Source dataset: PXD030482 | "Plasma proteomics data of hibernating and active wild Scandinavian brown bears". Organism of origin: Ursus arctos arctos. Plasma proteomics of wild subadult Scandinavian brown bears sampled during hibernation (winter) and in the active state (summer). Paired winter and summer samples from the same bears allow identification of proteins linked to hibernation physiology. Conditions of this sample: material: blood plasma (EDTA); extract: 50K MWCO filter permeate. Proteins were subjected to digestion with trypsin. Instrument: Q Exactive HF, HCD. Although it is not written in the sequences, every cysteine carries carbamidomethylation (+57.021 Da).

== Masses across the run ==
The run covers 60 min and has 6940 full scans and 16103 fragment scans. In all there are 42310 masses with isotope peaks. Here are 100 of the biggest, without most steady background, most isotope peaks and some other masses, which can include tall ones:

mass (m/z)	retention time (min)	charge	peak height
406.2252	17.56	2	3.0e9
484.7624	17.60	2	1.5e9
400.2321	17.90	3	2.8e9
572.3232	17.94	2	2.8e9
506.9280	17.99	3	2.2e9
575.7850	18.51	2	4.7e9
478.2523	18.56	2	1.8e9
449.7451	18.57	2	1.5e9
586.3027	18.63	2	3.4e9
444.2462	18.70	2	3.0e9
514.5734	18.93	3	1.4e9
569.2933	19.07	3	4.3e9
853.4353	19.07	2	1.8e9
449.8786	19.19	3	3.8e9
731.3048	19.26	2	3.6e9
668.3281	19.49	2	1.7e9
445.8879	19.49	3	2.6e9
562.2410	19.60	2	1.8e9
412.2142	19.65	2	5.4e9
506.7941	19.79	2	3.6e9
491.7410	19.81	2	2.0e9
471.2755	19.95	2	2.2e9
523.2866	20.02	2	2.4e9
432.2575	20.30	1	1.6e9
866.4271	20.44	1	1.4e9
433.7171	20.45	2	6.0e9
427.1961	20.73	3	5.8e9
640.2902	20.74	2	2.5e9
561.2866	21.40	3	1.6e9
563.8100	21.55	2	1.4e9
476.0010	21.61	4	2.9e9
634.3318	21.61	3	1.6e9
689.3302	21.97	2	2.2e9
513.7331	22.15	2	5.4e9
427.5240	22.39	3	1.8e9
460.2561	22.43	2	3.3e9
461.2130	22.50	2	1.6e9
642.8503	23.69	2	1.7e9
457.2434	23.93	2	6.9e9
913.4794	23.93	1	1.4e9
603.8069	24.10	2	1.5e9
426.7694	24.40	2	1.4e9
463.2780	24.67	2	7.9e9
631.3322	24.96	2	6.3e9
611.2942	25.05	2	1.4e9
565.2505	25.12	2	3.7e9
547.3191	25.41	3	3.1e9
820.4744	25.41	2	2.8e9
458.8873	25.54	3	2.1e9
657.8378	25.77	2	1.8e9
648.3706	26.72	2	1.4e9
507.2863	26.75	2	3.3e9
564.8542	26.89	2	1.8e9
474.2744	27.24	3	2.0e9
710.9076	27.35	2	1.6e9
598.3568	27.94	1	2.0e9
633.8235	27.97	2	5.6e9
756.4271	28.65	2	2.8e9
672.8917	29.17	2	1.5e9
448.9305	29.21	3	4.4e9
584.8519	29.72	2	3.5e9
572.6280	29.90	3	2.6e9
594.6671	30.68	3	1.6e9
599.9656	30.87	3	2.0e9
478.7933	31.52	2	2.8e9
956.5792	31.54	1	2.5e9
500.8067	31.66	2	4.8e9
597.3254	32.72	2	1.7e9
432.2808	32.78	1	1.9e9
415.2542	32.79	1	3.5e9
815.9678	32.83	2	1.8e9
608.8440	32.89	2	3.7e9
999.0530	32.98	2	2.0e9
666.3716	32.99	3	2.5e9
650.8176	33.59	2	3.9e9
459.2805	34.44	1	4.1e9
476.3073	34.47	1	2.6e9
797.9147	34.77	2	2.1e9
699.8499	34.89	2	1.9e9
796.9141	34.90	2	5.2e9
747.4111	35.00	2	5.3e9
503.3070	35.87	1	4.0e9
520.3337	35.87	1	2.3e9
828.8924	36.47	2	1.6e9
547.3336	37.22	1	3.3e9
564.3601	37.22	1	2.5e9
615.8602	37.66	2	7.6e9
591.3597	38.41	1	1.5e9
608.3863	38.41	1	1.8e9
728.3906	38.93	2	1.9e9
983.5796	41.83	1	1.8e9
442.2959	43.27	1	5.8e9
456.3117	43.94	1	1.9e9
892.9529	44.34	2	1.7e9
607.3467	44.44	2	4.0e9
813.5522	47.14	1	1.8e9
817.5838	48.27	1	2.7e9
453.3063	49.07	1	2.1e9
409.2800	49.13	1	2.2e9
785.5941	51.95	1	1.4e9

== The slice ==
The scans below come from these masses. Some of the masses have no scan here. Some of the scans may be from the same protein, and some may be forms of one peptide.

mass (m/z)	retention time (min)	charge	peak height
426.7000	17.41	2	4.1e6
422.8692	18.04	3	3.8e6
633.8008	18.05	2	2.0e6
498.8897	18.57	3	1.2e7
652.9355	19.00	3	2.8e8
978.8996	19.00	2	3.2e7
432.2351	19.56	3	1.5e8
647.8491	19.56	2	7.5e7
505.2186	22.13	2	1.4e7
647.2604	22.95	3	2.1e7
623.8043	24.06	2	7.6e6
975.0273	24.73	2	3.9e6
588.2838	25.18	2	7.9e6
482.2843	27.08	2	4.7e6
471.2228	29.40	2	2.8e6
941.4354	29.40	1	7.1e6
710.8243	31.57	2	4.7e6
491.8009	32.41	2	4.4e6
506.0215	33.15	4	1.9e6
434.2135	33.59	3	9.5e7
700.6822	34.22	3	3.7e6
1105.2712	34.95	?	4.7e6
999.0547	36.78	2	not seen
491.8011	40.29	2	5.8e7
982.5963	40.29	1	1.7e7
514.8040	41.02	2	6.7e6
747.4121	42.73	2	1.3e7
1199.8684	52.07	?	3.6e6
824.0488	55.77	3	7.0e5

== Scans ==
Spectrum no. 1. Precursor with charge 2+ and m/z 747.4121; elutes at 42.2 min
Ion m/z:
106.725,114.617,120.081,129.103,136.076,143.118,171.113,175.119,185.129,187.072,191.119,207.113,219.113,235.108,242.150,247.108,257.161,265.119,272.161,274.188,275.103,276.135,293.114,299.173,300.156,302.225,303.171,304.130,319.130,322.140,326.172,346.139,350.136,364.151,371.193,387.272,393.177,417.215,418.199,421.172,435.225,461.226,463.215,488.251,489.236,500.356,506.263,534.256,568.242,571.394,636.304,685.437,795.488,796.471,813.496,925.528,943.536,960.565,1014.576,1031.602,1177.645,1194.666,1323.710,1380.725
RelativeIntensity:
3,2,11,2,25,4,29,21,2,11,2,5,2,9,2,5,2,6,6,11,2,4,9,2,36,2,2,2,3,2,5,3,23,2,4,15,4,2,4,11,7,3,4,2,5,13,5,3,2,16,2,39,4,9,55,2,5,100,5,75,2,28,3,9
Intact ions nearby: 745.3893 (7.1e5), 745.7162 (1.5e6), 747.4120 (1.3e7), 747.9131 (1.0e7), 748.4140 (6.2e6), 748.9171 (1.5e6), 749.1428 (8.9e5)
Best hit: LGEYAFQNALLVR
Reliability: high
From: Albumin (ALB, A0A384C9B0, Ursus maritimus)
Ions assigned: 175.12: y1; 274.19: y2; 387.27: y3; 500.36: y4; 571.39: y5; 685.44: y6; 813.50: y7; 960.57: y8; 1031.60: y9; 1194.67: y10; 1323.71: y11; 1380.73: y12; 171.11: b2; 300.16: b3; 463.22: b4; 534.26: b5; 257.16: y2-NH3; 796.47: y7-NH3; 943.54: y8-NH3; 1014.58: y9-NH3; 1177.65: y10-NH3; 143.12: a2; 272.16: a3; 435.23: a4; 506.26: a5; 185.13: internal-AL; 187.07: internal-GE; 191.12: internal-AF-CO; 207.11: internal-YA-CO; 219.11: internal-AF; 235.11: internal-YA; 265.12: internal-EY-CO; 275.10: internal-EY-H2O; 276.14: internal-FQ; 293.11: internal-EY; 299.17: internal-NAL; 346.14: internal-EYA-H2O; 350.14: internal-GEY; 364.15: internal-EYA; 421.17: internal-GEYA; 120.08: imm F; 136.08: imm Y

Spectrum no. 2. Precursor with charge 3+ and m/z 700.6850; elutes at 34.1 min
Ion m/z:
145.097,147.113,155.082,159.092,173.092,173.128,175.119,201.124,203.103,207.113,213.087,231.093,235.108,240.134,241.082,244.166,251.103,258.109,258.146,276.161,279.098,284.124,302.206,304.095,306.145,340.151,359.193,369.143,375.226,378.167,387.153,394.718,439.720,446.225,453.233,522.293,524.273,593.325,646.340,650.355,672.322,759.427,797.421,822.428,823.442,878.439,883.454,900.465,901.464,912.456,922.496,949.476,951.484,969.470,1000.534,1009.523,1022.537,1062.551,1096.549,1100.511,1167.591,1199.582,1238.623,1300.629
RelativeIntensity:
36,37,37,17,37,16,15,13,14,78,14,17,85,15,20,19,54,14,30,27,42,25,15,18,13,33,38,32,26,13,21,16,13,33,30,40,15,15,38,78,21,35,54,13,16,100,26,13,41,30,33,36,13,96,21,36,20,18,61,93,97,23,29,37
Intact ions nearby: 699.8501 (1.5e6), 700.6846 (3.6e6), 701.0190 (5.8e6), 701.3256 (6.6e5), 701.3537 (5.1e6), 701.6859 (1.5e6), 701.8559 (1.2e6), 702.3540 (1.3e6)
Best hit: not identified

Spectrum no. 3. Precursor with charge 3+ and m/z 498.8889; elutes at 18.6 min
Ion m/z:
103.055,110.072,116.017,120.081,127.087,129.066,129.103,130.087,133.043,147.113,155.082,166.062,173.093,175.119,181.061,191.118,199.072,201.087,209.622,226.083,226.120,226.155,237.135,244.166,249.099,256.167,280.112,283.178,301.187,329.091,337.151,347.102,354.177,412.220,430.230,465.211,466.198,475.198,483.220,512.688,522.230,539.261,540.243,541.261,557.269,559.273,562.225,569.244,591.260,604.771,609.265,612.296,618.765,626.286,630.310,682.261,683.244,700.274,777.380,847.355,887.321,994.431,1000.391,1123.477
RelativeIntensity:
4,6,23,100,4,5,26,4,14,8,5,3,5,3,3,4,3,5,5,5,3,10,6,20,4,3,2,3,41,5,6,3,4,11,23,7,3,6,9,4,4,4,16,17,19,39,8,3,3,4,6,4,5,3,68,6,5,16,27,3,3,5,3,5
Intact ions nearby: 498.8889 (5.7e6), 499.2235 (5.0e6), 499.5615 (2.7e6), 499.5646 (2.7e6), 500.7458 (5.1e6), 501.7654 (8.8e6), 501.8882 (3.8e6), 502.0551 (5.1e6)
Best hit: ENKEGCFAEEGPK
Reliability: high
From: Albumin (ALB, A0A384C9B0, Ursus maritimus)
Ions assigned: 147.11: y1; 244.17: y2; 301.19: y3; 430.23: y4; 559.27: y5; 630.31: y6; 777.38: y7; 994.43: y9; 1123.48: y10; 626.29: y11++; 129.10: y1-H2O; 130.09: y1-NH3; 226.16: y2-H2O; 283.18: y3-H2O; 412.22: y4-H2O; 541.26: y5-H2O; 612.30: y6-H2O; 226.08: b2-H2O; 354.18: b3-H2O; 483.22: b4-H2O; 540.24: b5-H2O; 700.27: b6-H2O; 127.09: internal-GP-CO; 155.08: internal-GP; 173.09: internal-AE-CO; 201.09: internal-AE; 329.09: internal-EGC-H2O; 347.10: internal-EGC; 475.20: internal-KEGC; 120.08: imm F; 133.04: imm C(cam)

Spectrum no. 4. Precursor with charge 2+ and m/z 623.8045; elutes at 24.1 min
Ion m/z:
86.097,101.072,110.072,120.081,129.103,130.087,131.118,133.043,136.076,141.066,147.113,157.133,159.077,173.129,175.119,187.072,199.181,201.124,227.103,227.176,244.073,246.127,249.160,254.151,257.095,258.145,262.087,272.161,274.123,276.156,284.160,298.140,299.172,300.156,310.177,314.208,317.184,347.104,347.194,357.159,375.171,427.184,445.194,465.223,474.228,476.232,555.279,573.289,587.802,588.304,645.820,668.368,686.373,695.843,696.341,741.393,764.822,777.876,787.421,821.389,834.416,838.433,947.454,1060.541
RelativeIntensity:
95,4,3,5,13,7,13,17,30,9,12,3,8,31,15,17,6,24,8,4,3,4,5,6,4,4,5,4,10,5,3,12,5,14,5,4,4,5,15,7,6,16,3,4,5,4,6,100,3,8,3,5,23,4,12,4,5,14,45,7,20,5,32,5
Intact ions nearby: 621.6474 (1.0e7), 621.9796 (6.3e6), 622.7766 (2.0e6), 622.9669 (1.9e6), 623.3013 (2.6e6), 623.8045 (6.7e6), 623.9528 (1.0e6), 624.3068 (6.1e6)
Best hit: ADLCTLPEAEK
Reliability: high
From: Albumin (ALB, A0A384C9B0, Ursus maritimus)
Ions assigned: 147.11: y1; 276.16: y2; 347.19: y3; 476.23: y4; 573.29: y5; 686.37: y6; 787.42: y7; 947.45: y8; 474.23: y8++; 1060.54: y9; 187.07: b2; 300.16: b3; 129.10: y1-H2O; 130.09: y1-NH3; 258.15: y2-H2O; 555.28: y5-H2O; 668.37: y6-H2O; 465.22: y8-H2O++; 159.08: a2; 272.16: a3; 227.10: internal-PE; 244.07: internal-CT-H2O; 246.13: internal-LC-CO; 262.09: internal-CT; 274.12: internal-LC; 298.14: internal-PEA; 357.16: internal-LCT-H2O; 375.17: internal-LCT; 427.18: internal-PEAE; 86.10: imm L/I; 133.04: imm C(cam)

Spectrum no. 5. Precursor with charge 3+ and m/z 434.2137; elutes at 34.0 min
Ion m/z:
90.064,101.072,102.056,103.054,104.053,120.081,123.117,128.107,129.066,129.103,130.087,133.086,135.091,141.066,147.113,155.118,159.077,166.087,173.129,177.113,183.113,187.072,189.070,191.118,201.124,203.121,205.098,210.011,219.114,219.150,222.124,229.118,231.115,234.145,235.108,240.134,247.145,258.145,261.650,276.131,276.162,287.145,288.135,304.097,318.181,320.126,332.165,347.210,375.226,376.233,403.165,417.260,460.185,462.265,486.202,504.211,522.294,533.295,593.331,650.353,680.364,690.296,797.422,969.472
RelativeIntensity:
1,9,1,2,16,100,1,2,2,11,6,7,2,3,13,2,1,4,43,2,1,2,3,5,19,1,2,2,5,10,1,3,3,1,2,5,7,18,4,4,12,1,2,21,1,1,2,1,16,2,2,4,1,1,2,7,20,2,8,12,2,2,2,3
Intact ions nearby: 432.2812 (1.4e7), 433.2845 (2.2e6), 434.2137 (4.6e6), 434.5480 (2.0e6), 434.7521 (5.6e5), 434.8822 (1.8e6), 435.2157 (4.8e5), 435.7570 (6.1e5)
Best hit: unknown

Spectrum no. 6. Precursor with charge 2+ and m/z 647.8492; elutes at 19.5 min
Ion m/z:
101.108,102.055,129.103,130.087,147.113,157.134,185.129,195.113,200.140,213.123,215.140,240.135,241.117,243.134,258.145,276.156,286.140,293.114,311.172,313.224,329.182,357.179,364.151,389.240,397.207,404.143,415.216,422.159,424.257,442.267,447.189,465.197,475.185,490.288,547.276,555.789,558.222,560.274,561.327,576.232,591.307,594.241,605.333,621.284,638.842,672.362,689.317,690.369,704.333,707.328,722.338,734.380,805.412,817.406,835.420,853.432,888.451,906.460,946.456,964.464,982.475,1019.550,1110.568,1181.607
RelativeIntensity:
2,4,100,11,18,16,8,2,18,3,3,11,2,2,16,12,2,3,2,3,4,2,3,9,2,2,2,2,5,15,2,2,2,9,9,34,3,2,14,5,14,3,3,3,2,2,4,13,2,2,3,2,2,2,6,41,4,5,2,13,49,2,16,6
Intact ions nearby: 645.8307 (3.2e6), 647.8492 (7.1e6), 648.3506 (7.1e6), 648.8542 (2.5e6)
Best hit: LAKEYEATLEK
Reliability: high
From: Albumin (ALB, A0A384C9B0, Ursus maritimus)
Ions assigned: 147.11: y1; 276.16: y2; 389.24: y3; 490.29: y4; 561.33: y5; 690.37: y6; 853.43: y7; 982.48: y8; 1110.57: y9; 555.79: y9++; 1181.61: y10; 591.31: y10++; 185.13: b2; 313.22: b3; 442.27: b4; 605.33: b5; 734.38: b6; 805.41: b7; 906.46: b8; 1019.55: b9; 129.10: y1-H2O; 130.09: y1-NH3; 258.15: y2-H2O; 672.36: y6-H2O; 835.42: y7-H2O; 964.46: y8-H2O; 547.28: y9-NH3++; 424.26: b4-H2O; 888.45: b8-H2O; 157.13: a2; 638.84: parent-H2O++; 200.14: internal-AK; 215.14: internal-TL; 243.13: internal-LE; 293.11: internal-EY; 311.17: internal-AKE-H2O; 329.18: internal-AKE; 364.15: internal-YEA; 415.22: internal-EATL; 422.16: internal-EYE; 465.20: internal-YEAT; 101.11: imm K; 102.06: imm E

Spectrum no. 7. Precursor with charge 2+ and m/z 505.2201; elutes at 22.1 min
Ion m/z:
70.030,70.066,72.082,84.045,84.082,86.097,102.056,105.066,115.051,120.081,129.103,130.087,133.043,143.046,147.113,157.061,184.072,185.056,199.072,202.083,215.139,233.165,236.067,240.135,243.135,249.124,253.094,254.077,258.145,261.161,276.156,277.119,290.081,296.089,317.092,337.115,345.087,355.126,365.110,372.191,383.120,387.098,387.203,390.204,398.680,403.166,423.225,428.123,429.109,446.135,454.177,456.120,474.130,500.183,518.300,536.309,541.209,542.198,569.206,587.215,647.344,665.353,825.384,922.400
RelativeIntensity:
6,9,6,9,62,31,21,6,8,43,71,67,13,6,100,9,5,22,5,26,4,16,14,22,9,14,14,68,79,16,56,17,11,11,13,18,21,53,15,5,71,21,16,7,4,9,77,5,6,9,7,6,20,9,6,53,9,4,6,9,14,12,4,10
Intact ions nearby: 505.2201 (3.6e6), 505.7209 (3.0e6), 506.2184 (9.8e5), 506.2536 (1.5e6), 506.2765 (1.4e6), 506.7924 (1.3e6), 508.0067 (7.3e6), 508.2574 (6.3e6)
Best hit: SN(-17.03)CELFEK
Reliability: medium
From: Albumin (ALB, A0A384C9B0, Ursus maritimus), if the peptide is right
Ions assigned: 147.11: y1; 276.16: y2; 423.23: y3; 536.31: y4; 665.35: y5; 825.38: y6; 922.40: y7; 185.06: b2; 345.09: b3; 474.13: b4; 587.22: b5; 129.10: y1-H2O; 130.09: y1-NH3; 258.15: y2-H2O; 518.30: y4-H2O; 647.34: y5-H2O; 456.12: b4-H2O; 569.21: b5-H2O; 157.06: a2; 317.09: a3; 446.14: a4; 215.14: internal-EL-CO; 233.17: internal-LF-CO; 243.14: internal-EL; 249.12: internal-FE-CO; 261.16: internal-LF; 277.12: internal-FE; 290.08: internal-CE; 372.19: internal-ELF-H2O; 387.10: internal-N(-17.03)CE; 390.20: internal-ELF; 403.17: internal-CEL; 500.18: internal-N(-17.03)CEL; 84.05: imm E-H2O; 84.08: imm K-NH3; 86.10: imm L/I; 102.06: imm E; 120.08: imm F; 133.04: imm C(cam)

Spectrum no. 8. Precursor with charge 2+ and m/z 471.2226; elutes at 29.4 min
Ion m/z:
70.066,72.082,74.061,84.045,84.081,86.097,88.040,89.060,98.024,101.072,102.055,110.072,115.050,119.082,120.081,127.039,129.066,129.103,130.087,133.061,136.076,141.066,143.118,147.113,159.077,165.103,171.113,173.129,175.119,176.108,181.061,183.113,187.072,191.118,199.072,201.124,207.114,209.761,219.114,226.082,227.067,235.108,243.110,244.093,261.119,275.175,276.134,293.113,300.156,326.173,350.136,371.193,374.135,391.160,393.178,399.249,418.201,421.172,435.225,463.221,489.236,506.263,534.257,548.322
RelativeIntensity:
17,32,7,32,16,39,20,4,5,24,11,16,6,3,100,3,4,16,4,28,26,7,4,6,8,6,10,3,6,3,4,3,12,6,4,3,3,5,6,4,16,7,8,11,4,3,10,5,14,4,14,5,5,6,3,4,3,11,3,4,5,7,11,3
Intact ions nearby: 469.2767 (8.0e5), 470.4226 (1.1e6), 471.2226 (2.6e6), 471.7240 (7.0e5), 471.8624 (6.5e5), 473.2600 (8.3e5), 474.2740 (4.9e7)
Compared with scan 1, this peptide measures about 552.38 Da lighter. Shared peaks include scan 1's b2, b3, b4 and b5. Shifted by that mass: scan 1's y6 to 133.06 (y1 here), y7 to 261.12 (y2 here).
Best hit: LGEYAFQN
Reliability: high
From: Albumin (ALB, A0A384C9B0, Ursus maritimus)
Ions assigned: 133.06: y1; 261.12: y2; 171.11: b2; 300.16: b3; 463.22: b4; 534.26: b5; 115.05: y1-H2O; 243.11: y2-H2O; 244.09: y2-NH3; 391.16: y3-NH3; 143.12: a2; 435.23: a4; 506.26: a5; 350.14: internal-GEY; 421.17: internal-GEYA; 84.05: imm E-H2O; 86.10: imm L/I; 101.07: imm Q; 102.06: imm E; 120.08: imm F; 136.08: imm Y

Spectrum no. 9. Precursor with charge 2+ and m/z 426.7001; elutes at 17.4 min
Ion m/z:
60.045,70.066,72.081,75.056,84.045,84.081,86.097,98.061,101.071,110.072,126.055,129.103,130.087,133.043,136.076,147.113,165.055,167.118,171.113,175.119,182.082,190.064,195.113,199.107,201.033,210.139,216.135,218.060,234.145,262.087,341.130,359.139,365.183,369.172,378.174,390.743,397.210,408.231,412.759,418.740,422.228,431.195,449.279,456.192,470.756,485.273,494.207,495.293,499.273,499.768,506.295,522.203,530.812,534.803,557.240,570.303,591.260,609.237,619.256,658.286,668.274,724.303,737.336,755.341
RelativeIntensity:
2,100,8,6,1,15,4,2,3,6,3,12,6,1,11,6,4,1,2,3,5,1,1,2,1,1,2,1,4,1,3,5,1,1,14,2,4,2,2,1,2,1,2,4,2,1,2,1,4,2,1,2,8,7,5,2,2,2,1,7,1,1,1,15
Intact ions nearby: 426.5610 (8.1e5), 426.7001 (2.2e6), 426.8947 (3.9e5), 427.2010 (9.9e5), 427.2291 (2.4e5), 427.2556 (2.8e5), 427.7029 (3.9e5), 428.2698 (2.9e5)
Best hit: PPTCYSK
Reliability: high
From: Albumin (ALB, A0A384C9B0, Ursus maritimus)
Ions assigned: 147.11: y1; 234.15: y2; 397.21: y3; 557.24: y4; 658.29: y5; 755.34: y6; 378.17: y6++; 195.11: b2; 456.19: b4; 619.26: b5; 129.10: y1-H2O; 130.09: y1-NH3; 216.14: y2-H2O; 737.34: y6-H2O; 369.17: y6-H2O++; 167.12: a2; 591.26: a5; 171.11: internal-PT-CO; 199.11: internal-PT; 262.09: internal-TC; 341.13: internal-PTC-H2O; 359.14: internal-PTC; 522.20: internal-PTCY; 609.24: internal-PTCYS; 60.05: imm S; 70.07: imm P; 84.08: imm K-NH3; 133.04: imm C(cam); 136.08: imm Y

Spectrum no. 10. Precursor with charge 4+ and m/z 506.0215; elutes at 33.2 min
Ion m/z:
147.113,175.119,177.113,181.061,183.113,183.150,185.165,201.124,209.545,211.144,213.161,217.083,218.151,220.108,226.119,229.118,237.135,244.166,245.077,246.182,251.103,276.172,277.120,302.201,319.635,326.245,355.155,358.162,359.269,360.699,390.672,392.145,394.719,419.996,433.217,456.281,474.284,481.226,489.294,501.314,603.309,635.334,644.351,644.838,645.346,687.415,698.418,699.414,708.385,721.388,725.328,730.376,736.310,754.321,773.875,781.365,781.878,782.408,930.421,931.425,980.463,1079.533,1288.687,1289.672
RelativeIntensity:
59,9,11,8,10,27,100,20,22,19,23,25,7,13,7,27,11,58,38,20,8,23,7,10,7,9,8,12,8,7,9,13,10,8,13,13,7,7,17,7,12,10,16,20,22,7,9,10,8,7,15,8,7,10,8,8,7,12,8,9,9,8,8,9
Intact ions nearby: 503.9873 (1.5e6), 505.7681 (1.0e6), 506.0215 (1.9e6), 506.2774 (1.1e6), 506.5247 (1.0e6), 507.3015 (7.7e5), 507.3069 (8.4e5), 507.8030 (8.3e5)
Best hit: VLDEFKPLVEEPQNLVK, carrying an aluminium ion in place of three protons (+23.958 Da) at an undetermined site
Reliability: fairly high
From: Albumin (ALB, A0A384C9B0, Ursus maritimus)
Ions assigned: 147.11: y1; 246.18: y2; 359.27: y3; 698.42: y6; 980.46: y8; 1079.53: y9; 1289.67: y11; 645.35: y11++; 213.16: b2; 456.28: y4-NH3; 185.17: a2; 358.16: internal-LDE; 392.15: internal-DEF

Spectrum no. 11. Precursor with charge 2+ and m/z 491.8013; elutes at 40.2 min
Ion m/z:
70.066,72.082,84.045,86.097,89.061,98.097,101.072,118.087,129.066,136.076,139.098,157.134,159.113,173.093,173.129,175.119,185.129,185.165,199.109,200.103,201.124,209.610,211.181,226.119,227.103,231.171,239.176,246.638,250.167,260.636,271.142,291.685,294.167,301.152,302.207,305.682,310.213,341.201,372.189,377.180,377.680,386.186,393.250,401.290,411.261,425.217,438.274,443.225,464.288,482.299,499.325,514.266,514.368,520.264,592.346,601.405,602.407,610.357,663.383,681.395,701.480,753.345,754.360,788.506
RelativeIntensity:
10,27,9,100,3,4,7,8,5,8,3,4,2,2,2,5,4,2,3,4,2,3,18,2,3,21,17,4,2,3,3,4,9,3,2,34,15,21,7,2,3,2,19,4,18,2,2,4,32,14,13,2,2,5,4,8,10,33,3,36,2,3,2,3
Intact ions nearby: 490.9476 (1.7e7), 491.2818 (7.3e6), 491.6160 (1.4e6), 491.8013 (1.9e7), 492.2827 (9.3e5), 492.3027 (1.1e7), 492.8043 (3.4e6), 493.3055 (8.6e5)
Best hit: (+26.02)-LVATAQAALV
Reliability: fairly high
From: Albumin (ALB, A0A384C9B0, Ursus maritimus)
Ions assigned: 118.09: y1; 231.17: y2; 302.21: y3; 239.18: b2; 310.21: b3; 411.26: b4; 482.30: b5; 610.36: b6; 681.40: b7; 393.25: b4-H2O; 464.29: b5-H2O; 592.35: b6-H2O; 663.38: b7-H2O; 211.18: a2; 157.13: internal-AL-CO; 173.09: internal-AT; 185.13: internal-AL; 200.10: internal-AQ; 271.14: internal-AQA; 301.15: internal-TAQ; 372.19: internal-ATAQ; 72.08: imm V; 84.05: imm Q-NH3; 86.10: imm L/I; 101.07: imm Q

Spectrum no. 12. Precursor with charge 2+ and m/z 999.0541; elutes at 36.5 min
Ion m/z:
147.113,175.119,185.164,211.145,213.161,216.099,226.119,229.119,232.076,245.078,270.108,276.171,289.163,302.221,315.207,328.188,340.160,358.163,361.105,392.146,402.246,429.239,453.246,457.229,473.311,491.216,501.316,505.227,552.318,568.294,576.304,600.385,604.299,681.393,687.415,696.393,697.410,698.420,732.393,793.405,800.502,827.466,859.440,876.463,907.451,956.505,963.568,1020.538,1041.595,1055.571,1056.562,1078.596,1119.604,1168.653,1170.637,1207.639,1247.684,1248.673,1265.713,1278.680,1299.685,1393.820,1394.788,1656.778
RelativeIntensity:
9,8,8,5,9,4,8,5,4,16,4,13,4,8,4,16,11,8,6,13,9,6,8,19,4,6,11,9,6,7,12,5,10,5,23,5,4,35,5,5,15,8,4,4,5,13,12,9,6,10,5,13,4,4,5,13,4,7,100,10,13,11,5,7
Compared with scan 10, this peptide measures about 23.96 Da lighter. Recurring here: scan 10's b2, y1 and y6. Moved by the same mass: scan 10's y8 to 956.51, y9 to 1055.57, y11 to 1265.71.
Best hit: VLDEFKPLVEEPQNLVK
Reliability: high
From: Albumin (ALB, A0A384C9B0, Ursus maritimus)
Ions assigned: 147.11: y1; 473.31: y4; 698.42: y6; 827.47: y7; 956.51: y8; 1055.57: y9; 1168.65: y10; 1265.71: y11; 1393.82: y12; 697.41: y12++; 213.16: b2; 328.19: b3; 457.23: b4; 604.30: b5; 732.39: b6; 1041.60: b9; 1170.64: b10; 1299.69: b11; 876.46: b15++; 681.39: y6-NH3; 1247.68: y11-H2O; 1248.67: y11-NH3; 185.16: a2; 576.30: a5; 211.15: internal-PL; 226.12: internal-PQ; 229.12: internal-LD; 245.08: internal-DE; 276.17: internal-FK; 340.16: internal-PQN; 358.16: internal-LDE; 392.15: internal-DEF; 453.25: internal-PQNL; 505.23: internal-LDEF; 552.32: internal-PQNLV; 568.29: internal-PLVEE

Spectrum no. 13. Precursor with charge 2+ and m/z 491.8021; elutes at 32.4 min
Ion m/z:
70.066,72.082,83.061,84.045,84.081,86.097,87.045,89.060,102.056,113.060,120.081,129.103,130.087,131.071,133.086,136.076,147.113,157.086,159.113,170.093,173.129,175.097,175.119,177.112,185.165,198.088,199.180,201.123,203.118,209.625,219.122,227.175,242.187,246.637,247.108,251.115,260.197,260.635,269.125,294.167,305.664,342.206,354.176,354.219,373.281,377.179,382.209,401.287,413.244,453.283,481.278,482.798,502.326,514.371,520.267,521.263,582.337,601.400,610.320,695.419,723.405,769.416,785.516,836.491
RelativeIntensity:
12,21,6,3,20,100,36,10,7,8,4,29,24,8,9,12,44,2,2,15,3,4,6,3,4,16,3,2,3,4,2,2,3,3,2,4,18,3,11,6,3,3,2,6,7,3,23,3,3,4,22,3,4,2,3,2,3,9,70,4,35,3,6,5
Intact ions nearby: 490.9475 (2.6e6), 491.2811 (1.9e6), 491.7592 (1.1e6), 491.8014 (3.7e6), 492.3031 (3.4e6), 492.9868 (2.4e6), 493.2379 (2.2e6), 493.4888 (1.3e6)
Best hit: QS(-18.01)ALVELLK
Reliability: fairly high
From: Albumin (ALB, A0A384C9B0, Ursus maritimus)
Ions assigned: 147.11: y1; 260.20: y2; 373.28: y3; 502.33: y4; 601.40: y5; 785.52: y7; 198.09: b2; 269.13: b3; 382.21: b4; 481.28: b5; 610.32: b6; 723.41: b7; 836.49: b8; 129.10: y1-H2O; 130.09: y1-NH3; 242.19: y2-H2O; 251.12: b3-H2O; 170.09: a2; 453.28: a5; 482.80: parent-H2O++; 199.18: internal-LL-CO; 227.18: internal-LL; 342.21: internal-LVE; 413.24: internal-ALVE; 72.08: imm V; 84.05: imm E-H2O; 84.08: imm K-NH3; 86.10: imm L/I; 102.06: imm E

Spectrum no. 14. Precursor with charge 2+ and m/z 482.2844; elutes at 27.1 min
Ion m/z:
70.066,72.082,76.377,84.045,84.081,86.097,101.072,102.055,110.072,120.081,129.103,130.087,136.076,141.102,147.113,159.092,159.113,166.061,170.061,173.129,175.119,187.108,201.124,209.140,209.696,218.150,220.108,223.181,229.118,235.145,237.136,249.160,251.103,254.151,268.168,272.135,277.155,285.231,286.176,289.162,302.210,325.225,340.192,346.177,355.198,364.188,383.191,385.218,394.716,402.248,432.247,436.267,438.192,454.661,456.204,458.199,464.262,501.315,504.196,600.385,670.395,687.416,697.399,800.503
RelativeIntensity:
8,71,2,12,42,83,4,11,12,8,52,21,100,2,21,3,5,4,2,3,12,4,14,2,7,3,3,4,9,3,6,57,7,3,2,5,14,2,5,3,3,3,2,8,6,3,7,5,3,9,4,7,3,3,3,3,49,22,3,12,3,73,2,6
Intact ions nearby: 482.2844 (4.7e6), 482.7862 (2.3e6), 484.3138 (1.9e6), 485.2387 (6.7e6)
Best hit: YLSVVLNR
Reliability: high
From: Albumin (ALB, A0A384C9B0, Ursus maritimus)
Ions assigned: 175.12: y1; 289.16: y2; 402.25: y3; 501.32: y4; 600.39: y5; 687.42: y6; 800.50: y7; 277.16: b2; 364.19: b3; 272.14: y2-NH3; 385.22: y3-NH3; 670.40: y6-NH3; 346.18: b3-H2O; 249.16: a2; 159.11: internal-SV-CO; 173.13: internal-LS-CO; 187.11: internal-SV; 201.12: internal-LS; 268.17: internal-SVV-H2O; 286.18: internal-SVV; 72.08: imm V; 86.10: imm L/I; 136.08: imm Y

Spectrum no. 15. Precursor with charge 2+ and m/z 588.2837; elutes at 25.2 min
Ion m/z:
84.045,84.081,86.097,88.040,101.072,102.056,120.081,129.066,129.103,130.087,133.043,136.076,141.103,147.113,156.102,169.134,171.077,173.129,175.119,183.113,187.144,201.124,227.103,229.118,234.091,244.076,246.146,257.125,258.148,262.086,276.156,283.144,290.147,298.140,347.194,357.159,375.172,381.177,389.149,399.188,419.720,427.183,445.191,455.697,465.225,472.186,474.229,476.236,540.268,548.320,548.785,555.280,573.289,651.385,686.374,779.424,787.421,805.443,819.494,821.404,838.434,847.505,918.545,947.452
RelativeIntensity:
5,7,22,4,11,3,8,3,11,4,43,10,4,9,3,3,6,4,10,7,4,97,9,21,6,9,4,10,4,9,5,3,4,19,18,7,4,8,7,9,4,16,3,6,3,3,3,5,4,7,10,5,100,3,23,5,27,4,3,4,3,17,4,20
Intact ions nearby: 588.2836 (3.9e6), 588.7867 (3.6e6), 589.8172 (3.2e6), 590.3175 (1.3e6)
Against scan 4, this peptide measures about 71.04 Da lighter. Shared peaks include that scan's y2, y3, y4, y5, y6, y7, y8 and y8++. Shifted by that mass: scan 4's b3 to 229.12 (b2 here).
Best hit: DLCTLPEAEK
Reliability: high
From: Albumin (ALB, A0A384C9B0, Ursus maritimus)
Ions assigned: 147.11: y1; 276.16: y2; 347.19: y3; 476.24: y4; 573.29: y5; 686.37: y6; 787.42: y7; 947.45: y8; 474.23: y8++; 229.12: b2; 389.15: b3; 129.10: y1-H2O; 130.09: y1-NH3; 258.15: y2-H2O; 555.28: y5-H2O; 465.23: y8-H2O++; 472.19: b4-H2O; 88.04: a1; 201.12: a2; 227.10: internal-PE; 234.09: internal-CT-CO; 244.08: internal-CT-H2O; 262.09: internal-CT; 298.14: internal-PEA; 357.16: internal-LCT-H2O; 375.17: internal-LCT; 427.18: internal-PEAE; 84.05: imm E-H2O; 84.08: imm K-NH3; 86.10: imm L/I; 102.06: imm E; 133.04: imm C(cam)

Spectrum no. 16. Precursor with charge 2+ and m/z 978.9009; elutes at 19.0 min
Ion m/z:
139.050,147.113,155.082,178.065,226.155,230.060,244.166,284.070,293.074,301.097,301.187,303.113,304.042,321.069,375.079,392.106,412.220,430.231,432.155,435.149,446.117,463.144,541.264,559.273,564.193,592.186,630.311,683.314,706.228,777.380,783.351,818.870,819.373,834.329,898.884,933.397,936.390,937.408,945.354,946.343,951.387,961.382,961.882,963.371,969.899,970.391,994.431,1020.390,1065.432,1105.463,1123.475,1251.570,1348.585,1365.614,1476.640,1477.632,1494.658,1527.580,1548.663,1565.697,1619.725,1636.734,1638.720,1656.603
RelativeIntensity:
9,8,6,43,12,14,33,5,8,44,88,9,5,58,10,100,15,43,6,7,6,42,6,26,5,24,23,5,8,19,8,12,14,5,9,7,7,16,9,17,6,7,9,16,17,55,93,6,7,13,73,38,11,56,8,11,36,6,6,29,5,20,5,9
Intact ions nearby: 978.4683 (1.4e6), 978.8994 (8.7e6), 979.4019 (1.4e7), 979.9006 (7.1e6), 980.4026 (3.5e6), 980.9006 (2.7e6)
Compared with scan 3, the neutral mass is about 462.14 Da heavier. The peaks in common include that scan's y2, y3, y4, y5, y6, y7, y9 and y10.
Best hit: CCAAENKEGCFAEEGPK
Reliability: high
From: Albumin (ALB, A0A384C9B0, Ursus maritimus)
Ions assigned: 147.11: y1; 244.17: y2; 301.19: y3; 430.23: y4; 559.27: y5; 630.31: y6; 777.38: y7; 937.41: y8; 994.43: y9; 1123.48: y10; 1251.57: y11; 1365.61: y12; 683.31: y12++; 1494.66: y13; 1565.70: y14; 783.35: y14++; 1636.73: y15; 818.87: y15++; 898.88: y16++; 321.07: b2; 392.11: b3; 463.14: b4; 592.19: b5; 706.23: b6; 834.33: b7; 963.37: b8; 1020.39: b9; 1527.58: b13; 1656.60: b14; 226.16: y2-H2O; 412.22: y4-H2O; 541.26: y5-H2O; 1105.46: y10-H2O; 1348.59: y12-NH3; 1476.64: y13-H2O; 1477.63: y13-NH3; 1548.66: y14-NH3; 945.35: b8-H2O; 946.34: b8-NH3; 293.07: a2; 435.15: a4; 564.19: a5; 969.90: parent-H2O++; 970.39: parent-NH3++; 155.08: internal-GP; 303.11: internal-CAA; 432.16: internal-CAAE; 819.37: y15++ 13C

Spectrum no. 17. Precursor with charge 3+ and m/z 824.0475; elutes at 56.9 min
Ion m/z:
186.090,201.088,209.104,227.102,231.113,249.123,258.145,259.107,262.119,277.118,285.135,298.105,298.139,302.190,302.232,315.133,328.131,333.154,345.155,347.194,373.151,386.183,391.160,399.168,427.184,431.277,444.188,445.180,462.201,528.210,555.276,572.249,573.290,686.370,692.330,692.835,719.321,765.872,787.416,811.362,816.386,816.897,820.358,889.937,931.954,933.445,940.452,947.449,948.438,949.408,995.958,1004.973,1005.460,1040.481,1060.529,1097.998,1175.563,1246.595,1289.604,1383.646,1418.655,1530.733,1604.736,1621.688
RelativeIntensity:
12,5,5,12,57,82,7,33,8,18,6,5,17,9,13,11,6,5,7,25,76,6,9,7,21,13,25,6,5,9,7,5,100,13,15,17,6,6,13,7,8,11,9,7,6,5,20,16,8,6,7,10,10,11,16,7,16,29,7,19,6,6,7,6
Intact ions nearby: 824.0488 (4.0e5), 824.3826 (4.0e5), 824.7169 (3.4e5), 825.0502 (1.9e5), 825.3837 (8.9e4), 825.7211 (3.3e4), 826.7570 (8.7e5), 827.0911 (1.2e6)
Against scan 4, the neutral mass is about 1223.53 Da heavier. Shared peaks include that scan's y3, y5, y6, y7, y8 and y9.
Best hit: EFNAETFTFHADLCTLPEAEK
Reliability: high
From: Albumin (ALB, A0A384C9B0, Ursus maritimus)
Ions assigned: 347.19: y3; 573.29: y5; 686.37: y6; 787.42: y7; 947.45: y8; 1060.53: y9; 1175.56: y10; 1246.60: y11; 1383.65: y12; 692.33: y12++; 1530.73: y13; 765.87: y13++; 816.39: y14++; 889.94: y15++; 940.45: y16++; 1004.97: y17++; 1040.48: y18++; 277.12: b2; 391.16: b3; 462.20: b4; 949.41: b16++; 1098.00: b19++; 258.15: y2-H2O; 555.28: y5-H2O; 931.95: y16-NH3++; 995.96: y17-H2O++; 259.11: b2-H2O; 373.15: b3-H2O; 444.19: b4-H2O; 445.18: b4-NH3; 249.12: a2; 201.09: internal-AE; 209.10: internal-HA; 227.10: internal-PE; 262.12: internal-FN; 285.14: internal-FH; 298.14: internal-PEA; 333.15: internal-FNA; 386.18: internal-TFH; 427.18: internal-PEAE; 692.84: y12++ 13C

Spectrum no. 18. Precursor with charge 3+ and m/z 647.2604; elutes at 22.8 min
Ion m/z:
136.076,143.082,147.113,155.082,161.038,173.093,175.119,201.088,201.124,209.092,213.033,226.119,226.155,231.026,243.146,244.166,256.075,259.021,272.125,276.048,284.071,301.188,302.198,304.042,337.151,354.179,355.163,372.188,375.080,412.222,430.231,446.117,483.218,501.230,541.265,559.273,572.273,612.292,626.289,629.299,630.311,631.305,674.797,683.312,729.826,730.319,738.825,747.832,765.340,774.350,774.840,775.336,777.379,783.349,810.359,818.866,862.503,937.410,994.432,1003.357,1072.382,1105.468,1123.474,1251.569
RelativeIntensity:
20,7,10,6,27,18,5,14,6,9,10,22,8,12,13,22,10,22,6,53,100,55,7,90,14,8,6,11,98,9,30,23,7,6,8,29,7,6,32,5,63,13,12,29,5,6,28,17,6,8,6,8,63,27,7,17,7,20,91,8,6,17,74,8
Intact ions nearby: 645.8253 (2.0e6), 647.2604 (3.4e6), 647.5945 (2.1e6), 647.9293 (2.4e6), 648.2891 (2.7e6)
Best hit: no reliable match

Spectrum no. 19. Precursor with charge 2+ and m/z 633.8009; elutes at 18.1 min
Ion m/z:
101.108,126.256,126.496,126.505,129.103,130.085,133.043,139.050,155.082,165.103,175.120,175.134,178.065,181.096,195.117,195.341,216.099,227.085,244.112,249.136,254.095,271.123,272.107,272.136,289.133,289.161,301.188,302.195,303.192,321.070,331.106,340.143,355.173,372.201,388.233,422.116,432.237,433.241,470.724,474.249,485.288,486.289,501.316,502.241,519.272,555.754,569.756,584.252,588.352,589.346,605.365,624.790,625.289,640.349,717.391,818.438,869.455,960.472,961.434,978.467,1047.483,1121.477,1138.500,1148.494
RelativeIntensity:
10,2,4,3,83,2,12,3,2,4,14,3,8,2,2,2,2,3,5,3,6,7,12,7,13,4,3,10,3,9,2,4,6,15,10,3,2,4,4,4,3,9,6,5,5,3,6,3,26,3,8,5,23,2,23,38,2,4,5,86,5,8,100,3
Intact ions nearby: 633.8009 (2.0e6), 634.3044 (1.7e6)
Best hit: KCCTESLVNR
Reliability: high
From: Albumin (ALB, A0A384C9B0, Ursus maritimus)
Ions assigned: 175.12: y1; 289.16: y2; 388.23: y3; 501.32: y4; 588.35: y5; 717.39: y6; 818.44: y7; 978.47: y8; 1138.50: y9; 569.76: y9++; 289.13: b2; 272.14: y2-NH3; 961.43: y8-NH3; 1121.48: y9-NH3; 271.12: b2-H2O; 272.11: b2-NH3; 101.11: a1; 624.79: parent-H2O++; 625.29: parent-NH3++; 321.07: internal-CC; 422.12: internal-CCT; 133.04: imm C(cam)

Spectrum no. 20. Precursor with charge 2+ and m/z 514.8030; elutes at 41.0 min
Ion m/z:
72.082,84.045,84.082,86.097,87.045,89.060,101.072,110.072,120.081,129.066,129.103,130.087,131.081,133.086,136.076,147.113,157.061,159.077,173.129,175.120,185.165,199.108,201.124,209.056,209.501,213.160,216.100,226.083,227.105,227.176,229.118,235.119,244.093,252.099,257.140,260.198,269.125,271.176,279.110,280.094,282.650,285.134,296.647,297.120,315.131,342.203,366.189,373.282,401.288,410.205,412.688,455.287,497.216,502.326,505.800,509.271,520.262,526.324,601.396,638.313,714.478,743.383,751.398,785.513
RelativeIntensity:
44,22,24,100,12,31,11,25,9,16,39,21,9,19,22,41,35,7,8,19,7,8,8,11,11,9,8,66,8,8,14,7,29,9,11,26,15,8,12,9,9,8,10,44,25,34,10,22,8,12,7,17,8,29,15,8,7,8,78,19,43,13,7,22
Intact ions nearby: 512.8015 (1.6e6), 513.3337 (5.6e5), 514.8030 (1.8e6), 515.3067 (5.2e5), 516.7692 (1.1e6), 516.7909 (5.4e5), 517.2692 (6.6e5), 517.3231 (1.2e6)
Best hit: QS(+27.99)ALVELLK
Reliability: low
Alternative assignments: (+27.99)-QSALVELLK - low
From: Albumin (ALB, A0A384C9B0, Ursus maritimus)
Ions assigned, taking the likeliest candidate: 147.11: y1; 260.20: y2; 373.28: y3; 502.33: y4; 601.40: y5; 714.48: y6; 785.51: y7; 244.09: b2; 315.13: b3; 129.10: y1-H2O; 130.09: y1-NH3; 226.08: b2-H2O; 297.12: b3-H2O; 410.21: b4-H2O; 509.27: b5-H2O; 638.31: b6-H2O; 751.40: b7-H2O; 101.07: a1; 216.10: a2; 505.80: parent-H2O++; 185.17: internal-LV-CO; 201.12: internal-VE-CO; 213.16: internal-LV; 227.18: internal-LL; 229.12: internal-VE; 342.20: internal-LVE; 455.29: internal-LVEL; 72.08: imm V; 84.05: imm E-H2O; 84.08: imm K-NH3; 86.10: imm L/I

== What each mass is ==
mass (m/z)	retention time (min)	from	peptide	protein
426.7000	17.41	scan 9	PPTCYSK	ALB
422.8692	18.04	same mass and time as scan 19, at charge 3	KCCTESLVNR	ALB
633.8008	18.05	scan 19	KCCTESLVNR	ALB
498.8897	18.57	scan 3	ENKEGCFAEEGPK	ALB
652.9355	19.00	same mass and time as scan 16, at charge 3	CCAAENKEGCFAEEGPK	ALB
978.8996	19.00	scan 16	CCAAENKEGCFAEEGPK	ALB
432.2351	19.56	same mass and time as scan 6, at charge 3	LAKEYEATLEK	ALB
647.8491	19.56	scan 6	LAKEYEATLEK	ALB
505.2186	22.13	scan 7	SN(-17.03)CELFEK (uncertain)	ALB, if the peptide is right
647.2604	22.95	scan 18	unknown	-
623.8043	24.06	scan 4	ADLCTLPEAEK	ALB
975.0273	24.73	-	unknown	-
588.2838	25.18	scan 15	DLCTLPEAEK	ALB
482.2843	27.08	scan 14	YLSVVLNR	ALB
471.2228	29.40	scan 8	LGEYAFQN	ALB
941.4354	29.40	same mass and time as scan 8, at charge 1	LGEYAFQN	ALB
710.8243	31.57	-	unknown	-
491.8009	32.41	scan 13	QS(-18.01)ALVELLK	ALB
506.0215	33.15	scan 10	VLDEFKPLVEEPQNLVK with an aluminium ion in place of three protons (+23.958 Da) (unlocalised)	ALB
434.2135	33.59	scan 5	unknown	-
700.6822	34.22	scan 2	unknown	-
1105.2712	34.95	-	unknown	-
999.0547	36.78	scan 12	VLDEFKPLVEEPQNLVK	ALB
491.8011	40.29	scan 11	(+26.02)-LVATAQAALV	ALB
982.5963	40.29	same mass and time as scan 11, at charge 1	(+26.02)-LVATAQAALV	ALB
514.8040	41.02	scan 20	QS(+27.99)ALVELLK (site uncertain)	ALB
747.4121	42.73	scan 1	LGEYAFQNALLVR	ALB
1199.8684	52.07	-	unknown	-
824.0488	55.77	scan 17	EFNAETFTFHADLCTLPEAEK	ALB

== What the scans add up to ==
- Scans 1, 3, 4, 6, 8, 9, 10, 11, 12, 13, 14, 15, 16, 17, 19 and 20: 14 peptides of Albumin (ALB, A0A384C9B0, Ursus maritimus). These scans cover residues 373-383, 390-413, 422-434, 476-483, 499-508, 525-545, 550-558 and 582-608 of its 608 residues. Scan 7 may belong here too.